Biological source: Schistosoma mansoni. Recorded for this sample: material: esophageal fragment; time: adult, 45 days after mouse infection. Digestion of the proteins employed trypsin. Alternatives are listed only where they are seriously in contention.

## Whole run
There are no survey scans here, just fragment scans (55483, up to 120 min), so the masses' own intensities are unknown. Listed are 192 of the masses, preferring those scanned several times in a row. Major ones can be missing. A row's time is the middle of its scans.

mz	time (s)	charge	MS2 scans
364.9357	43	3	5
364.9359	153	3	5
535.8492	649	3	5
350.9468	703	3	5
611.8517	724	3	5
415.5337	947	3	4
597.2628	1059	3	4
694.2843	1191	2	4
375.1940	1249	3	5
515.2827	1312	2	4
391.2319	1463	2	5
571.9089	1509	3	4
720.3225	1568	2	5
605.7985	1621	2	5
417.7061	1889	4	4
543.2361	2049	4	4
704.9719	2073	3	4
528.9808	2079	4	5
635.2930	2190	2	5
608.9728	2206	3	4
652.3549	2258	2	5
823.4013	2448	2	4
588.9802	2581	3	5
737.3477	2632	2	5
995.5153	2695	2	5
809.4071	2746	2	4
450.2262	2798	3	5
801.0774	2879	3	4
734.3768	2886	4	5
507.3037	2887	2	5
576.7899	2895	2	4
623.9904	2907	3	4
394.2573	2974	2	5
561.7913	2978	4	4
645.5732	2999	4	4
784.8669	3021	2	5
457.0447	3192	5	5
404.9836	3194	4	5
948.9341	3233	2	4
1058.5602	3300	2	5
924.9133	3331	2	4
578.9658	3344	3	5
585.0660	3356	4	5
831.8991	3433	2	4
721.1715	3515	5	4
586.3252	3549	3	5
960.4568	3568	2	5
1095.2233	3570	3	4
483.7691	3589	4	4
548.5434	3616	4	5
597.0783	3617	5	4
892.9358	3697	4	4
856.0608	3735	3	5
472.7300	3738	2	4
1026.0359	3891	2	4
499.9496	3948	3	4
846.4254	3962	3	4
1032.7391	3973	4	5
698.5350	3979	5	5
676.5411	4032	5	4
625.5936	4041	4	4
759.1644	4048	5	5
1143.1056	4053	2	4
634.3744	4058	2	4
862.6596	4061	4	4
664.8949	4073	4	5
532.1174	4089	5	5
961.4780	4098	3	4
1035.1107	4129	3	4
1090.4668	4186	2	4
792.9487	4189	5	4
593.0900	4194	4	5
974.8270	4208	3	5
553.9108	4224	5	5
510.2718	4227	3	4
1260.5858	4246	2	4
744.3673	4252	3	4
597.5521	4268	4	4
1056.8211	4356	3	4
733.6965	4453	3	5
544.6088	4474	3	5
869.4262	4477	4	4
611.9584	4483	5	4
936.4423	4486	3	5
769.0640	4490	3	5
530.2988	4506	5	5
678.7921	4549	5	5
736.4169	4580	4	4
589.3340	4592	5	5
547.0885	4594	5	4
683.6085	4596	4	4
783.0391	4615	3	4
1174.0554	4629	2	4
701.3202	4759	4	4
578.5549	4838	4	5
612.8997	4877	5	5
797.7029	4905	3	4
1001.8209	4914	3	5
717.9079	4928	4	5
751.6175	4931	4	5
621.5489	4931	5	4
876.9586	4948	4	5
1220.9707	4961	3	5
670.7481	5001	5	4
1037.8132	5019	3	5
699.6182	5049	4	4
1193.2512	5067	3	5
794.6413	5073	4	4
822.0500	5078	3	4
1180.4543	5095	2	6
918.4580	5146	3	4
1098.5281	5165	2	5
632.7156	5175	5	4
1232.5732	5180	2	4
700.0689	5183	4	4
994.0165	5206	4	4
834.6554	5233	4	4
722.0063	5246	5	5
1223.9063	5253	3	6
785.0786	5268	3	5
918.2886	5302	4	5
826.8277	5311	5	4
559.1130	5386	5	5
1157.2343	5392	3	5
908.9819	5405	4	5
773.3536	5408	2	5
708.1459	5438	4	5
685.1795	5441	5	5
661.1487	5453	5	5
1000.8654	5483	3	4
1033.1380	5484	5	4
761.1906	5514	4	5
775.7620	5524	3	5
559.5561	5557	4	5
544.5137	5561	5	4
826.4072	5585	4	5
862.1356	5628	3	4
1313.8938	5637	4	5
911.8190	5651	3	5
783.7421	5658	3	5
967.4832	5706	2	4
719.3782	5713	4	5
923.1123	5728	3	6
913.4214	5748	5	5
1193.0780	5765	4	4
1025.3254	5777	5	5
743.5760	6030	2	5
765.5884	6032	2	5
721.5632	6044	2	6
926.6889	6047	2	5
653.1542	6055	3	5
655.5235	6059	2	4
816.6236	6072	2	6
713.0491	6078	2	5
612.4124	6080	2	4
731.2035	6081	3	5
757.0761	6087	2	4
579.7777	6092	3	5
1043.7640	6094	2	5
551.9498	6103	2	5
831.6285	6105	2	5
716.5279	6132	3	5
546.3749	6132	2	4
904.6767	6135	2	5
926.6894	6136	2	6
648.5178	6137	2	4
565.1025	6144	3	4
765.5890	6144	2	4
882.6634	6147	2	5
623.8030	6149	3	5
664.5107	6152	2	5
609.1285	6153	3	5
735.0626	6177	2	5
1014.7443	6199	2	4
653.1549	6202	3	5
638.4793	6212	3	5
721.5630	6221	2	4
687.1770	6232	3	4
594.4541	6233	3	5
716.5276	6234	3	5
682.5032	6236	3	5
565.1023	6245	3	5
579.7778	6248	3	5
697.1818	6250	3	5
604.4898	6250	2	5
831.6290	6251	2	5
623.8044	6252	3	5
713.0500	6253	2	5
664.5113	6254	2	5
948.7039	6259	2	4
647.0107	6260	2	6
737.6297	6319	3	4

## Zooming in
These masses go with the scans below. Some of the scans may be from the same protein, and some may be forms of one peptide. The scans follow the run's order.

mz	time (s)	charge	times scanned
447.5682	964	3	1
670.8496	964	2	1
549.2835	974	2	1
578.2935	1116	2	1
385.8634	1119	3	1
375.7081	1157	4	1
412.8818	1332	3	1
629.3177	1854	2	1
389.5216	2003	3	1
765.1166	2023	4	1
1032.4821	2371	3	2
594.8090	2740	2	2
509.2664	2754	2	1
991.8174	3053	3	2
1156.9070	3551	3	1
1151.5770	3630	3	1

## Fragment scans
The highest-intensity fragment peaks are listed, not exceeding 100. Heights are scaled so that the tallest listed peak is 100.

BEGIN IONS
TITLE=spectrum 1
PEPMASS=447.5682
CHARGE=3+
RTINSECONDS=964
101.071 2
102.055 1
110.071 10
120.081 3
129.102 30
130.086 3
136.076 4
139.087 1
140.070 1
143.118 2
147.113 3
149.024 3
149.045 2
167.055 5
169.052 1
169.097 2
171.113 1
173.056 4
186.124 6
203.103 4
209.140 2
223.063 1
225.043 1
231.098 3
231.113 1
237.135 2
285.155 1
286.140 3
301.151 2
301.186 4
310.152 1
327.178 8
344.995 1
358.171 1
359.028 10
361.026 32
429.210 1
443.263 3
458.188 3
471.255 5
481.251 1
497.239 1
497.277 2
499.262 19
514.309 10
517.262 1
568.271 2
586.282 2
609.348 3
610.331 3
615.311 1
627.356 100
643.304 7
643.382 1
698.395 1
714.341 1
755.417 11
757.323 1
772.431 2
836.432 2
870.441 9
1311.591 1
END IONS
Ranked matches:
1. GKDGIDGAP(ox)GRPGK, 90%
From: Putative collagen alpha-1(V) chain (A0A5K4FDX2)
Matched peaks: [(129.102, "y1-18"), (130.086, "y1-17"), (143.118, "int(GI-28)"), (147.113, "y1"), (169.097, "b2-17"), (171.113, "int(GI)"), (173.056, "int(DG)"), (186.124, "b2"), (286.140, "int(DGI)"), (301.151, "b3"), (301.186, "y3"), (327.178, "int(P(ox)GR)"), (358.171, "b4"), (443.263, "a5"), (471.255, "b5"), (481.251, "int(P(ox)GRPG)"), (497.277, "y5-17"), (514.309, "y5"), (568.271, "b6-18"), (586.282, "b6"), (610.331, "y6-17"), (615.311, "a7"), (627.356, "y6"), (643.304, "b7"), (698.395, "y7"), (714.341, "b8"), (755.417, "y8"), (870.441, "y9")]

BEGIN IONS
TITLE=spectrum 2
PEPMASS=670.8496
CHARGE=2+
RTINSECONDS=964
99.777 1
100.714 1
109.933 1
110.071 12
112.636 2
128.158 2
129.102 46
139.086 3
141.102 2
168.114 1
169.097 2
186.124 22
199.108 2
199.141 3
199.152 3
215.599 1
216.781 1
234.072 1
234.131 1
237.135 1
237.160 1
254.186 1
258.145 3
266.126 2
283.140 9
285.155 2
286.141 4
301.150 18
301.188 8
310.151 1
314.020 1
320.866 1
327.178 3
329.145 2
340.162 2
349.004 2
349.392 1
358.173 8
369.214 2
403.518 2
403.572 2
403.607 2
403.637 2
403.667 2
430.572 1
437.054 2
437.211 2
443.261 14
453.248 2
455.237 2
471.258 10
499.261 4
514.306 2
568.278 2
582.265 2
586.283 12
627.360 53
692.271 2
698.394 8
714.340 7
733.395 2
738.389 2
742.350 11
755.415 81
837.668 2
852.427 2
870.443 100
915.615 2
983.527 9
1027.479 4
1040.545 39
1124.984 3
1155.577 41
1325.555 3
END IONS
Same neutral mass as scan 1, in a different charge state and at about the same time. Shared peaks include that scan's b6, b8, y3, y5, y6, y7, y8 and y9.
Ranked matches:
1. GKDGIDGAP(ox)GRPGK, 90%
From: Putative collagen alpha-1(V) chain (A0A5K4FDX2)
Matched peaks: [(129.102, "y1-18"), (168.114, "b2-18"), (169.097, "b2-17"), (186.124, "b2"), (283.140, "b3-18"), (286.141, "int(DGI)"), (301.150, "b3"), (301.188, "y3"), (327.178, "int(P(ox)GR)"), (340.162, "b4-18"), (358.173, "b4"), (443.261, "a5"), (453.248, "b5-18"), (471.258, "b5"), (514.306, "y5"), (568.278, "b6-18"), (586.283, "b6"), (627.360, "y6"), (698.394, "y7"), (714.340, "b8"), (738.389, "y8-17"), (755.415, "y8"), (852.427, "y9-18"), (870.443, "y9"), (983.527, "y10"), (1040.545, "y11"), (1155.577, "y12")]

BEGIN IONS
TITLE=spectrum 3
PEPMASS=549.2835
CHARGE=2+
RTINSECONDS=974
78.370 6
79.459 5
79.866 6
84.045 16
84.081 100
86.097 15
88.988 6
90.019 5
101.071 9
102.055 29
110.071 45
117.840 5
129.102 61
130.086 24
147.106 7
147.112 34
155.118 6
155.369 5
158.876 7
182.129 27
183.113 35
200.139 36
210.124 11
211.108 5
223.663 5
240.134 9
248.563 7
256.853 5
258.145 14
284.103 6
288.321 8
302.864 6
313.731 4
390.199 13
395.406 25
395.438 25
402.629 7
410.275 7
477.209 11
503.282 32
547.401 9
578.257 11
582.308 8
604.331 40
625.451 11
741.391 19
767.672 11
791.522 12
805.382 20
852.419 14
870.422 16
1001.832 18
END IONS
Ranked matches:
1. QVEHTLNEK, 99%
From: cAMP-dependent protein kinase (C7DPD5)
Matched peaks: [(84.045, "imm E-18"), (84.081, "imm K-17"), (86.097, "imm L/I"), (101.071, "a1"), (102.055, "imm E"), (110.071, "imm H"), (129.102, "y1-18"), (130.086, "y1-17"), (147.112, "y1"), (200.139, "a2"), (210.124, "b2-18"), (211.108, "b2-17"), (258.145, "y2-18"), (390.199, "y3"), (477.209, "b4-17"), (503.282, "y4"), (578.257, "b5-17"), (604.331, "y5"), (741.391, "y6"), (805.382, "b7-17"), (852.419, "y7-18")]

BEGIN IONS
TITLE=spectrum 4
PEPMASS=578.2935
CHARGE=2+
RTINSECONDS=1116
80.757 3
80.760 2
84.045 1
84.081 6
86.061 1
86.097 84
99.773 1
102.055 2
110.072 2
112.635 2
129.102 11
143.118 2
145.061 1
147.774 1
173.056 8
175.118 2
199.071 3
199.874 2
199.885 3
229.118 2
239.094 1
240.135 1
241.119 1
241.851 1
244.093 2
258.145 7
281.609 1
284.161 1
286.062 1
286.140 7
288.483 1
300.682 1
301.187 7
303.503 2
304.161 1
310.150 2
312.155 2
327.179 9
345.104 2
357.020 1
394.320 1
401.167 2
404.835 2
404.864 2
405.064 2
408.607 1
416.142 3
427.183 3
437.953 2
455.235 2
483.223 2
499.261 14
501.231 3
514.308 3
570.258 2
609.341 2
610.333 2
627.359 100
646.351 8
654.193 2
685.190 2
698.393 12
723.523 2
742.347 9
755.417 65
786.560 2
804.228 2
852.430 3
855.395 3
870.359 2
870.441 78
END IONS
Relative to scan 1, the neutral mass is about 185.11 Da lighter. The peaks in common include that scan's y3, y5, y6, y7, y8 and y9. Moved by the same mass: scan 1's b4 to 173.056 (b2 here), b5 to 286.140 (b3 here), b6 to 401.167 (b4 here).
Ranked matches:
1. DGIDGAP(ox)GRPGK, 90%
From: Putative collagen alpha-1(V) chain (A0A5K4FDX2)
Matched peaks: [(84.081, "imm K-17"), (86.097, "imm L/I"), (129.102, "y1-18"), (145.061, "a2"), (173.056, "b2"), (229.118, "int(ID)"), (244.093, "int(DGA)"), (258.145, "a3"), (284.161, "y3-17"), (286.140, "b3"), (301.187, "y3"), (327.179, "int(P(ox)GR)"), (401.167, "b4"), (514.308, "y5"), (610.333, "y6-17"), (627.359, "y6"), (698.393, "y7"), (755.417, "y8"), (852.430, "y9-18"), (855.395, "b9"), (870.441, "y9")]

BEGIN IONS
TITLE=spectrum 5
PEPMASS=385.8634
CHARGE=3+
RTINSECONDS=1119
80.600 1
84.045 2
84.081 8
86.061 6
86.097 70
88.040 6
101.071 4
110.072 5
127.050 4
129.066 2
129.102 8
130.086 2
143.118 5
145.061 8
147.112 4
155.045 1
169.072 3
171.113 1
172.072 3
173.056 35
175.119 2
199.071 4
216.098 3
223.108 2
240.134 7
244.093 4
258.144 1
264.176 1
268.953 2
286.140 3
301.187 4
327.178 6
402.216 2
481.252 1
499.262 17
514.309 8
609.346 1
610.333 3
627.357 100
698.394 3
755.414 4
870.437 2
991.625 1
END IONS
Same neutral mass as scan 4, in a different charge state and at about the same time. The peaks in common include that scan's b2, b3, y3, y5, y6, y7, y8 and y9.
Ranked matches:
1. DGIDGAP(ox)GRPGK, 90%
From: Putative collagen alpha-1(V) chain (A0A5K4FDX2)
Matched peaks: [(84.081, "imm K-17"), (86.097, "imm L/I"), (88.040, "a1"), (101.071, "int(GA-28)"), (129.066, "int(GA)"), (129.102, "y1-18"), (130.086, "y1-17"), (143.118, "int(GI-28)"), (145.061, "a2"), (147.112, "y1"), (155.045, "b2-18"), (171.113, "int(GI)"), (173.056, "b2"), (244.093, "int(DGA)"), (258.144, "a3"), (286.140, "b3"), (301.187, "y3"), (327.178, "int(P(ox)GR)"), (481.252, "int(P(ox)GRPG)"), (514.309, "y5"), (610.333, "y6-17"), (627.357, "y6"), (698.394, "y7"), (755.414, "y8"), (870.437, "y9")]

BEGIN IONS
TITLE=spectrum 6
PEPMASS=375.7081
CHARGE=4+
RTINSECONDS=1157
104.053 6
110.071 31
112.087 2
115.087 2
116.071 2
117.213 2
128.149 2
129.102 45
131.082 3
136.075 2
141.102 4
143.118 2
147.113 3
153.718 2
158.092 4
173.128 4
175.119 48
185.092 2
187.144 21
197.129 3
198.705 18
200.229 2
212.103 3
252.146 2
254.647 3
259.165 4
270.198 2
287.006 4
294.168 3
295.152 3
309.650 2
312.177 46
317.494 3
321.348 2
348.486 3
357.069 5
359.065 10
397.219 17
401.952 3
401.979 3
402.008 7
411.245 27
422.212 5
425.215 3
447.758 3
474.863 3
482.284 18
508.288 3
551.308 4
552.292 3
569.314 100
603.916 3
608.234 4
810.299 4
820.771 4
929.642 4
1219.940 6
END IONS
Ranked matches:
1. KKGGAM(ox)QTISAVHR, 90%
From: Paramyosin (A0A3Q0KIL4)
Matched peaks: [(104.053, "imm M"), (110.071, "imm H"), (112.087, "imm R-17"), (129.102, "b2^2+"), (158.092, "y1-17"), (175.119, "y1"), (294.168, "y2-18"), (295.152, "y2-17"), (312.177, "y2"), (411.245, "y3"), (482.284, "y4"), (551.308, "y5-18"), (552.292, "y5-17"), (569.314, "y5")]

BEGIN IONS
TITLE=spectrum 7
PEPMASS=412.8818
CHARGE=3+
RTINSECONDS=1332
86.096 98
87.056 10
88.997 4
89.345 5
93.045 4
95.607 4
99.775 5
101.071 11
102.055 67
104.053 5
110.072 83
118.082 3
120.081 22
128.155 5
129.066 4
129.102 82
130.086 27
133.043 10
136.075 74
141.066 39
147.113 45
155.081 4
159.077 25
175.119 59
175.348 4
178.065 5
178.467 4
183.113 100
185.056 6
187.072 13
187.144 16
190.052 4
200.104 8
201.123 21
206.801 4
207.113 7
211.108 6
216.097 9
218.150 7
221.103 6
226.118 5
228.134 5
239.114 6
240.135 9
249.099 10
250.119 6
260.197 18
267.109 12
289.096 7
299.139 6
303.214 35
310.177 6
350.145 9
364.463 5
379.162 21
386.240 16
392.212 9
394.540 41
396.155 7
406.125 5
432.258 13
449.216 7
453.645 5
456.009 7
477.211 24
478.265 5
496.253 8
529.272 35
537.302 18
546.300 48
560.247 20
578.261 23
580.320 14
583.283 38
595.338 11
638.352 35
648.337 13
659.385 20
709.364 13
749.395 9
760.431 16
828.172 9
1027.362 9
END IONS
Ranked matches:
1. (pyro)-QVEHTLNEKR, 99%
From: cAMP-dependent protein kinase (C7DPD5)
Matched peaks: [(86.096, "imm L/I"), (87.056, "imm N"), (101.071, "imm Q"), (102.055, "imm E"), (110.072, "imm H"), (175.119, "y1"), (183.113, "a2"), (211.108, "b2"), (303.214, "y2"), (432.258, "y3"), (449.216, "a4"), (477.211, "b4"), (529.272, "y4-17"), (546.300, "y4"), (560.247, "b5-18"), (578.261, "b5"), (659.385, "y5"), (760.431, "y6")]

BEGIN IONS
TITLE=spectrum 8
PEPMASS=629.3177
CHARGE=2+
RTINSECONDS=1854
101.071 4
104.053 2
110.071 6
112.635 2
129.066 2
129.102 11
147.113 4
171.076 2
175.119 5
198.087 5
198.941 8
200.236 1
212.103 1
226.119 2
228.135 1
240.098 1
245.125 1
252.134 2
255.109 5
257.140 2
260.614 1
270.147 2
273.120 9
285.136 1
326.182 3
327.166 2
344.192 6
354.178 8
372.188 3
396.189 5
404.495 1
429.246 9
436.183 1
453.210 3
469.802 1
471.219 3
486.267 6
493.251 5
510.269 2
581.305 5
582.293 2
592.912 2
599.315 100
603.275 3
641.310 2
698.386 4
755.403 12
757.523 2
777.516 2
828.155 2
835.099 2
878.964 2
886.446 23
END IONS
Ranked matches:
1. GSAGVMGVP(ox)GPQGK, 99%
From: Putative collagen alpha-1(V) chain (A0A5K4FDX2)
Matched peaks: [(101.071, "imm Q"), (104.053, "imm M"), (129.066, "int(AG)"), (129.102, "y1-18"), (147.113, "y1"), (171.076, "int(P(ox)G)"), (198.087, "b3-18"), (226.119, "int(PQ)"), (228.135, "int(AGV)"), (245.125, "a4"), (255.109, "b4-18"), (270.147, "int(GVP(ox))"), (273.120, "b4"), (327.166, "int(GVP(ox)G)"), (344.192, "a5"), (354.178, "b5-18"), (372.188, "b5"), (396.189, "int(P(ox)GPQ)"), (429.246, "y4"), (453.210, "int(P(ox)GPQG)"), (486.267, "y5"), (582.293, "y6-17"), (599.315, "y6"), (641.310, "b8-18"), (698.386, "y7"), (755.403, "y8"), (886.446, "y9")]

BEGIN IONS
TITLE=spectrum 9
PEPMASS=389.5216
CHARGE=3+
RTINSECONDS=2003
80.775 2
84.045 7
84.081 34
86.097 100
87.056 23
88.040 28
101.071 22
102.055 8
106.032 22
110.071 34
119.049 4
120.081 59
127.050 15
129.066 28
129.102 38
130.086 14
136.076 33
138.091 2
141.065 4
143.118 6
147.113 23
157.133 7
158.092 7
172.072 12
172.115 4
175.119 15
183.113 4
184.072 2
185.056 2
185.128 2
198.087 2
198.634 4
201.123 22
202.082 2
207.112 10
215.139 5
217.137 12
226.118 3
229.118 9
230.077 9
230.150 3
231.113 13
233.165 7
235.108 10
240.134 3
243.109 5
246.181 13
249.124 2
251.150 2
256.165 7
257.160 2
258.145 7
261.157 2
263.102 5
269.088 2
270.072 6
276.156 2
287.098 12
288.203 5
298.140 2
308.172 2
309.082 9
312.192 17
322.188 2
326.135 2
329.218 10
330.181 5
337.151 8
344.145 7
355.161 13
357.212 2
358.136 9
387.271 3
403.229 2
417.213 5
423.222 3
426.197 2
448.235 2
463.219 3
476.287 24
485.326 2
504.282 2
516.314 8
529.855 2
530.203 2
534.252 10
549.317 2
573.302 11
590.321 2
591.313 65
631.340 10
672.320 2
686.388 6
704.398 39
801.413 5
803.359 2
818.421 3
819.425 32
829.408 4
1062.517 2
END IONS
Ranked matches: unknown

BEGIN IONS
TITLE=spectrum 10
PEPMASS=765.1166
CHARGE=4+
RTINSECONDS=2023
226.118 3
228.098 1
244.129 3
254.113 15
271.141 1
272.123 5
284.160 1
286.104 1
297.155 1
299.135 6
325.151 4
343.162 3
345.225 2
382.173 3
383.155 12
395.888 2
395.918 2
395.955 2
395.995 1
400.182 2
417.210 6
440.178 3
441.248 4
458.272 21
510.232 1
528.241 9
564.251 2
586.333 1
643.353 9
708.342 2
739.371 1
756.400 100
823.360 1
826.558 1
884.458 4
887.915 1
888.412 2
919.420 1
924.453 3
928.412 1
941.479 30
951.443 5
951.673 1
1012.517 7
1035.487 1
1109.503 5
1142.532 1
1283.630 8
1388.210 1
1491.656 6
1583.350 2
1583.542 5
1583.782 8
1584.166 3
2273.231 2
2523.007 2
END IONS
Ranked matches:
1. SGP(ox)QGHKGWTGPP(ox)GDP(ox)GLP(ox)GTAGQP(ox)GQP(ox)GLR, 30%
2. SGPQGHKGW(ox)TGPP(ox)GDP(ox)GLP(ox)GTAGQP(ox)GQP(ox)GLR, 5%
The peaks do not settle the modification site.
From: Putative collagen alpha-1(V) chain (A0A5K4FDX2), if the peptide is right
Matched peaks for the leading candidate: [(254.113, "int(P(ox)GT-18)"), (272.123, "int(P(ox)GT)"), (284.160, "int(P(ox)GL)"), (286.104, "int(P(ox)GD)"), (299.135, "int(GP(ox)Q)"), (325.151, "int(GPP(ox)G)"), (343.162, "int(P(ox)GTA)"), (345.225, "y3"), (383.155, "int(PP(ox)GD)"), (400.182, "int(P(ox)GTAG)"), (441.248, "y4-17"), (458.272, "y4"), (528.241, "int(P(ox)GTAGQ)"), (586.333, "y5"), (643.353, "y6"), (708.342, "b7"), (739.371, "y7-17"), (756.400, "y7"), (884.458, "y8"), (887.915, "b18^2+"), (888.412, "b18^2+ M+1"), (924.453, "y9-17"), (941.479, "y9"), (951.443, "b9"), (1012.517, "y10"), (1109.503, "b11"), (1142.532, "b24-18^2+"), (1283.630, "y13"), (1491.656, "b15")]

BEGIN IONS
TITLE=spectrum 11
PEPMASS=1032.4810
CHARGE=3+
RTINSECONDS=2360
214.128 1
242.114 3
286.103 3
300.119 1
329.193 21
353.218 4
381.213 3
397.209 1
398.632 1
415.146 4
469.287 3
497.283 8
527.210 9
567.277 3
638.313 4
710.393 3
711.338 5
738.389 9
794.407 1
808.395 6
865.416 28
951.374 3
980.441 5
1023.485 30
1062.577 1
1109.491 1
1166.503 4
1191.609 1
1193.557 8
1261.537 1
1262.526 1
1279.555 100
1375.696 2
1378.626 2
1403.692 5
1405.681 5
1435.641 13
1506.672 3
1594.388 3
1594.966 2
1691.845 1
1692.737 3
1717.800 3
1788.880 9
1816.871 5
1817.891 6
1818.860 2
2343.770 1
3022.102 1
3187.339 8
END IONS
Ranked matches:
1. GRP(ox)GIP(ox)GAP(ox)GDP(ox)GPIGEAGVP(ox)GEDGPP(ox)GPDGPR, 65%
From: Putative collagen alpha-1(V) chain (A0A5K4FDX2), if the peptide is right
Matched peaks: [(214.128, "b2"), (242.114, "int(P(ox)GA)"), (286.103, "int(P(ox)GD)"), (300.119, "int(P(ox)GE)"), (329.193, "y3"), (381.213, "int(P(ox)GPI)"), (397.209, "int(P(ox)GIP(ox))"), (415.146, "int(P(ox)GED)"), (469.287, "a5"), (497.283, "b5"), (527.210, "int(P(ox)GAP(ox)GD)"), (567.277, "int(P(ox)GPIGE)"), (710.393, "a8"), (711.338, "y7"), (738.389, "b8"), (808.395, "y8"), (865.416, "y9"), (980.441, "y10"), (1023.485, "b11"), (1109.491, "y11"), (1166.503, "y12"), (1193.557, "b13"), (1261.537, "y13-18"), (1262.526, "y13-17"), (1279.555, "y13"), (1375.696, "a15"), (1378.626, "y14"), (1403.692, "b15"), (1435.641, "y15"), (1506.672, "y16"), (1692.737, "y18"), (1717.800, "b19"), (1788.880, "a20"), (1816.871, "b20")]

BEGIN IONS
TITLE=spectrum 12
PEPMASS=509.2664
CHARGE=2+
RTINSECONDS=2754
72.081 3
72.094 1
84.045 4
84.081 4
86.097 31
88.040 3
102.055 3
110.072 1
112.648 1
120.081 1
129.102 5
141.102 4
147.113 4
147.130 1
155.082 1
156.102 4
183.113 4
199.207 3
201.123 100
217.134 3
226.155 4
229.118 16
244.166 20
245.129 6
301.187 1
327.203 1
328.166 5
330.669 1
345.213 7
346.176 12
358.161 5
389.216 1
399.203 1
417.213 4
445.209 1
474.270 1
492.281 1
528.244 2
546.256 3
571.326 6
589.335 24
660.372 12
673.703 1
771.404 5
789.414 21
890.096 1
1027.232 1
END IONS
Ranked matches:
1. DIEAPFTPK, 99%
From: cAMP-dependent protein kinase (C7DPD5)
Matched peaks: [(84.045, "imm E-18"), (84.081, "imm K-17"), (86.097, "imm L/I"), (88.040, "a1"), (102.055, "imm E"), (120.081, "imm F"), (129.102, "y1-18"), (147.113, "y1"), (201.123, "a2"), (217.134, "int(PF-28)"), (226.155, "y2-18"), (229.118, "b2"), (244.166, "y2"), (245.129, "int(PF)"), (327.203, "y3-18"), (328.166, "int(PFT-18)"), (345.213, "y3"), (346.176, "int(PFT)"), (358.161, "b3"), (417.213, "int(APFT)"), (445.209, "int(EAPF)"), (474.270, "y4-18"), (492.281, "y4"), (571.326, "y5-18"), (589.335, "y5"), (660.372, "y6"), (771.404, "y7-18"), (789.414, "y7")]

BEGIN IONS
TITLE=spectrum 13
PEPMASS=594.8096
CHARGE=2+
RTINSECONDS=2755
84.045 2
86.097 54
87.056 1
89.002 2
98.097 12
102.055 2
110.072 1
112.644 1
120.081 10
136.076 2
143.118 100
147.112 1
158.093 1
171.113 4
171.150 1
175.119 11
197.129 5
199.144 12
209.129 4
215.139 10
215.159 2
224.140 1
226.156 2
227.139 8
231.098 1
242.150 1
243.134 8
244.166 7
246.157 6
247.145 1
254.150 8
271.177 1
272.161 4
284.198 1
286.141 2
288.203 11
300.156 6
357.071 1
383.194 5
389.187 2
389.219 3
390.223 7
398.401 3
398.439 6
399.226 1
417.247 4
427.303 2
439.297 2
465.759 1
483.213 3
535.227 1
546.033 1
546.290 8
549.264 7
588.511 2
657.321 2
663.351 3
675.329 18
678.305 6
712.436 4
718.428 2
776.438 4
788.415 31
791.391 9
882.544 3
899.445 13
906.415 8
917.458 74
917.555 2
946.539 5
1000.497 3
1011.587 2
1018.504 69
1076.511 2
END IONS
Ranked matches: no reliable match
A peptide near this m/z would explain some peaks: LGLDLETSDAR (2+, m/z 595.31): b2 171.113, y1 175.119, y2 246.157, b3 284.198, b4 399.226, y5 549.264, y6 678.305, y7 791.391, y8 906.415

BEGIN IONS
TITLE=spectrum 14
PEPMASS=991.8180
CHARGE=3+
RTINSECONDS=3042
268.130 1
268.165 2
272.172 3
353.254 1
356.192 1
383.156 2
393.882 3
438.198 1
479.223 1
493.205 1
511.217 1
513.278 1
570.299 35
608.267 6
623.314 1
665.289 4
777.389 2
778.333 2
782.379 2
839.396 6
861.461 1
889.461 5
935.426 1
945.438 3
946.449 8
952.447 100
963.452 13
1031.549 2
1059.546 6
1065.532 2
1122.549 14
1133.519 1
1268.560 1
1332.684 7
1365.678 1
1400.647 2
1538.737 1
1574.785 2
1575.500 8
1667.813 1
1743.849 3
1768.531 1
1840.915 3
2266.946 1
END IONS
Ranked matches:
1. GLQGPP(ox)GPGGEP(ox)GPP(ox)GPSGPLGIP(ox)GPDGPSGPR, 65%
From: Putative collagen alpha-1(V) chain (A0A5K4FDX2), if the peptide is right
Matched peaks: [(268.130, "int(GPP(ox))"), (268.165, "int(GPL)"), (272.172, "y2"), (356.192, "b4"), (383.156, "int(P(ox)GPD)"), (438.198, "int(P(ox)GPP(ox)G)"), (479.223, "int(PP(ox)GPGG)"), (511.217, "int(P(ox)GPGGE)"), (513.278, "y5"), (570.299, "y6"), (623.314, "b7"), (777.389, "b9"), (782.379, "y8"), (839.396, "y9"), (935.426, "y10-17"), (945.438, "b11-18"), (952.447, "y10"), (963.452, "b11"), (1065.532, "y11"), (1122.549, "y12"), (1133.519, "b13"), (1332.684, "y14"), (1400.647, "b16"), (1743.849, "y19"), (1840.915, "y20")]

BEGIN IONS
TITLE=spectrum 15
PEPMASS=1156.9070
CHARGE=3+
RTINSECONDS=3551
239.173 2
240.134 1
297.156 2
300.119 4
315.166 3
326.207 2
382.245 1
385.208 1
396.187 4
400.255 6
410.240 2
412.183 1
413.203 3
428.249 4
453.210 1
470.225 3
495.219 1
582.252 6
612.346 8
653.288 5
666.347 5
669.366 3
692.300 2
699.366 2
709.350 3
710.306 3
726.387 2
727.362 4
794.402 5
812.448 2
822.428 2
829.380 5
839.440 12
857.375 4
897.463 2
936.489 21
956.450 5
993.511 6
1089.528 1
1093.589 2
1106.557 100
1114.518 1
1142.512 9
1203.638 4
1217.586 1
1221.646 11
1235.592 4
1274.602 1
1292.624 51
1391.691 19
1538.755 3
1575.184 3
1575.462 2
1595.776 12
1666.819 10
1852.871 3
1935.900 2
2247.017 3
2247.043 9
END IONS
Ranked matches:
1. GLSGLP(ox)GEIGPVGAP(ox)GPQGEAGFVGEP(ox)GPP(ox)GGP(ox)GPIGR, 65%
From: Putative collagen alpha-1(V) chain (A0A5K4FDX2), if the peptide is right
Matched peaks: [(240.134, "b3-18"), (297.156, "b4-18"), (300.119, "int(P(ox)GE)"), (315.166, "b4"), (396.187, "int(P(ox)GPQ)"), (400.255, "a5"), (410.240, "b5-18"), (412.183, "int(PQGE)"), (413.203, "int(LP(ox)GE)"), (428.249, "b5"), (453.210, "int(P(ox)GPQG)"), (470.225, "int(P(ox)GEIG)"), (495.219, "int(P(ox)GPP(ox)GG)"), (582.252, "int(P(ox)GPQGE)"), (612.346, "y6"), (669.366, "y7"), (699.366, "a8"), (709.350, "b8-18"), (726.387, "y8"), (727.362, "b8"), (822.428, "b9-18"), (839.440, "y9"), (897.463, "b10"), (936.489, "y10"), (993.511, "y11"), (1089.528, "y12-17"), (1093.589, "b12"), (1106.557, "y12"), (1203.638, "b14-18"), (1217.586, "y13-18"), (1221.646, "b14"), (1235.592, "y13"), (1274.602, "y14-18"), (1292.624, "y14"), (1538.755, "y16"), (1595.776, "y17"), (1666.819, "y18"), (1852.871, "y20")]

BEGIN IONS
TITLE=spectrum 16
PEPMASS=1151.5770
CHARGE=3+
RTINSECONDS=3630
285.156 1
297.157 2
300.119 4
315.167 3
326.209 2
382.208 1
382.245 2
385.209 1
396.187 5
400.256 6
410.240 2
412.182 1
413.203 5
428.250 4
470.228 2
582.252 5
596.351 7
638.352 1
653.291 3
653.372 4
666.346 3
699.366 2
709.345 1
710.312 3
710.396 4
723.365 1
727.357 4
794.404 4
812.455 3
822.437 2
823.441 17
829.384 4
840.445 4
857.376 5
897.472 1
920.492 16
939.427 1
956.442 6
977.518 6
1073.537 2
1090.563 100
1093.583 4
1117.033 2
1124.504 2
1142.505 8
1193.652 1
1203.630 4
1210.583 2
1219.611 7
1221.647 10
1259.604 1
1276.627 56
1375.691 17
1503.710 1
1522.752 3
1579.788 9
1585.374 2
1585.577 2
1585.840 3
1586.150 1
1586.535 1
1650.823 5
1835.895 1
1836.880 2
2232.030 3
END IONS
Ranked matches:
1. GLSGLP(ox)GEIGPVGAP(ox)GPQGEAGFVGEP(ox)GPP(ox)GGPGPIGR, 65%
From: Putative collagen alpha-1(V) chain (A0A5K4FDX2), if the peptide is right
Matched peaks: [(297.157, "b4-18"), (300.119, "int(P(ox)GE)"), (315.167, "b4"), (396.187, "int(P(ox)GPQ)"), (400.256, "a5"), (410.240, "b5-18"), (412.182, "int(PQGE)"), (413.203, "int(LP(ox)GE)"), (428.250, "b5"), (470.228, "int(P(ox)GEIG)"), (582.252, "int(P(ox)GPQGE)"), (596.351, "y6"), (653.372, "y7"), (699.366, "a8"), (709.345, "b8-18"), (710.396, "y8"), (727.357, "b8"), (812.455, "a9"), (822.437, "b9-18"), (823.441, "y9"), (840.445, "b9"), (897.472, "b10"), (920.492, "y10"), (977.518, "y11"), (1073.537, "y12-17"), (1090.563, "y12"), (1093.583, "b12"), (1193.652, "a14"), (1203.630, "b14-18"), (1219.611, "y13"), (1221.647, "b14"), (1259.604, "y14-17"), (1276.627, "y14"), (1375.691, "y15"), (1522.752, "y16"), (1579.788, "y17"), (1650.823, "y18"), (1836.880, "y20")]

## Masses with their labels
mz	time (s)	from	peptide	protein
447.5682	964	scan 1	GKDGIDGAP(ox)GRPGK	Putative collagen alpha-1(V) chain (A0A5K4FDX2)
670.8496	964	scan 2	GKDGIDGAP(ox)GRPGK	Putative collagen alpha-1(V) chain (A0A5K4FDX2)
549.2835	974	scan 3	QVEHTLNEK	cAMP-dependent protein kinase (C7DPD5)
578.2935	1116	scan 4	DGIDGAP(ox)GRPGK	Putative collagen alpha-1(V) chain (A0A5K4FDX2)
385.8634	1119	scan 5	DGIDGAP(ox)GRPGK	Putative collagen alpha-1(V) chain (A0A5K4FDX2)
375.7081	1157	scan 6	KKGGAM(ox)QTISAVHR	Paramyosin (A0A3Q0KIL4)
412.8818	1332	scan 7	(pyro)-QVEHTLNEKR	cAMP-dependent protein kinase (C7DPD5)
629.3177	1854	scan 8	GSAGVMGVP(ox)GPQGK	Putative collagen alpha-1(V) chain (A0A5K4FDX2)
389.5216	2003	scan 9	unlabelled	-
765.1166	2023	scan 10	SGP(ox)QGHKGWTGPP(ox)GDP(ox)GLP(ox)GTAGQP(ox)GQP(ox)GLR (only a guess)	Putative collagen alpha-1(V) chain (A0A5K4FDX2), if the peptide is right
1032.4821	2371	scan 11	GRP(ox)GIP(ox)GAP(ox)GDP(ox)GPIGEAGVP(ox)GEDGPP(ox)GPDGPR (uncertain)	Putative collagen alpha-1(V) chain (A0A5K4FDX2), if the peptide is right
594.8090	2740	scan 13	unlabelled	-
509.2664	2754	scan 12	DIEAPFTPK	cAMP-dependent protein kinase (C7DPD5)
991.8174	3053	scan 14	GLQGPP(ox)GPGGEP(ox)GPP(ox)GPSGPLGIP(ox)GPDGPSGPR (uncertain)	Putative collagen alpha-1(V) chain (A0A5K4FDX2), if the peptide is right
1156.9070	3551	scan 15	GLSGLP(ox)GEIGPVGAP(ox)GPQGEAGFVGEP(ox)GPP(ox)GGP(ox)GPIGR (uncertain)	Putative collagen alpha-1(V) chain (A0A5K4FDX2), if the peptide is right
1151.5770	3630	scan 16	GLSGLP(ox)GEIGPVGAP(ox)GPQGEAGFVGEP(ox)GPP(ox)GGPGPIGR (uncertain)	Putative collagen alpha-1(V) chain (A0A5K4FDX2), if the peptide is right

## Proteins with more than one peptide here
- Scans 1, 2, 4, 5 and 8: 3 peptides of Putative collagen alpha-1(V) chain (A0A5K4FDX2). These scans cover residues 745-758 and 880-893 of its 1329 residues. Scans 10, 11, 14, 15 and 16 may belong here too.
- Scans 3, 7 and 12: 3 peptides of cAMP-dependent protein kinase (C7DPD5). These scans cover residues 84-93 and 309-317 of its 350 residues.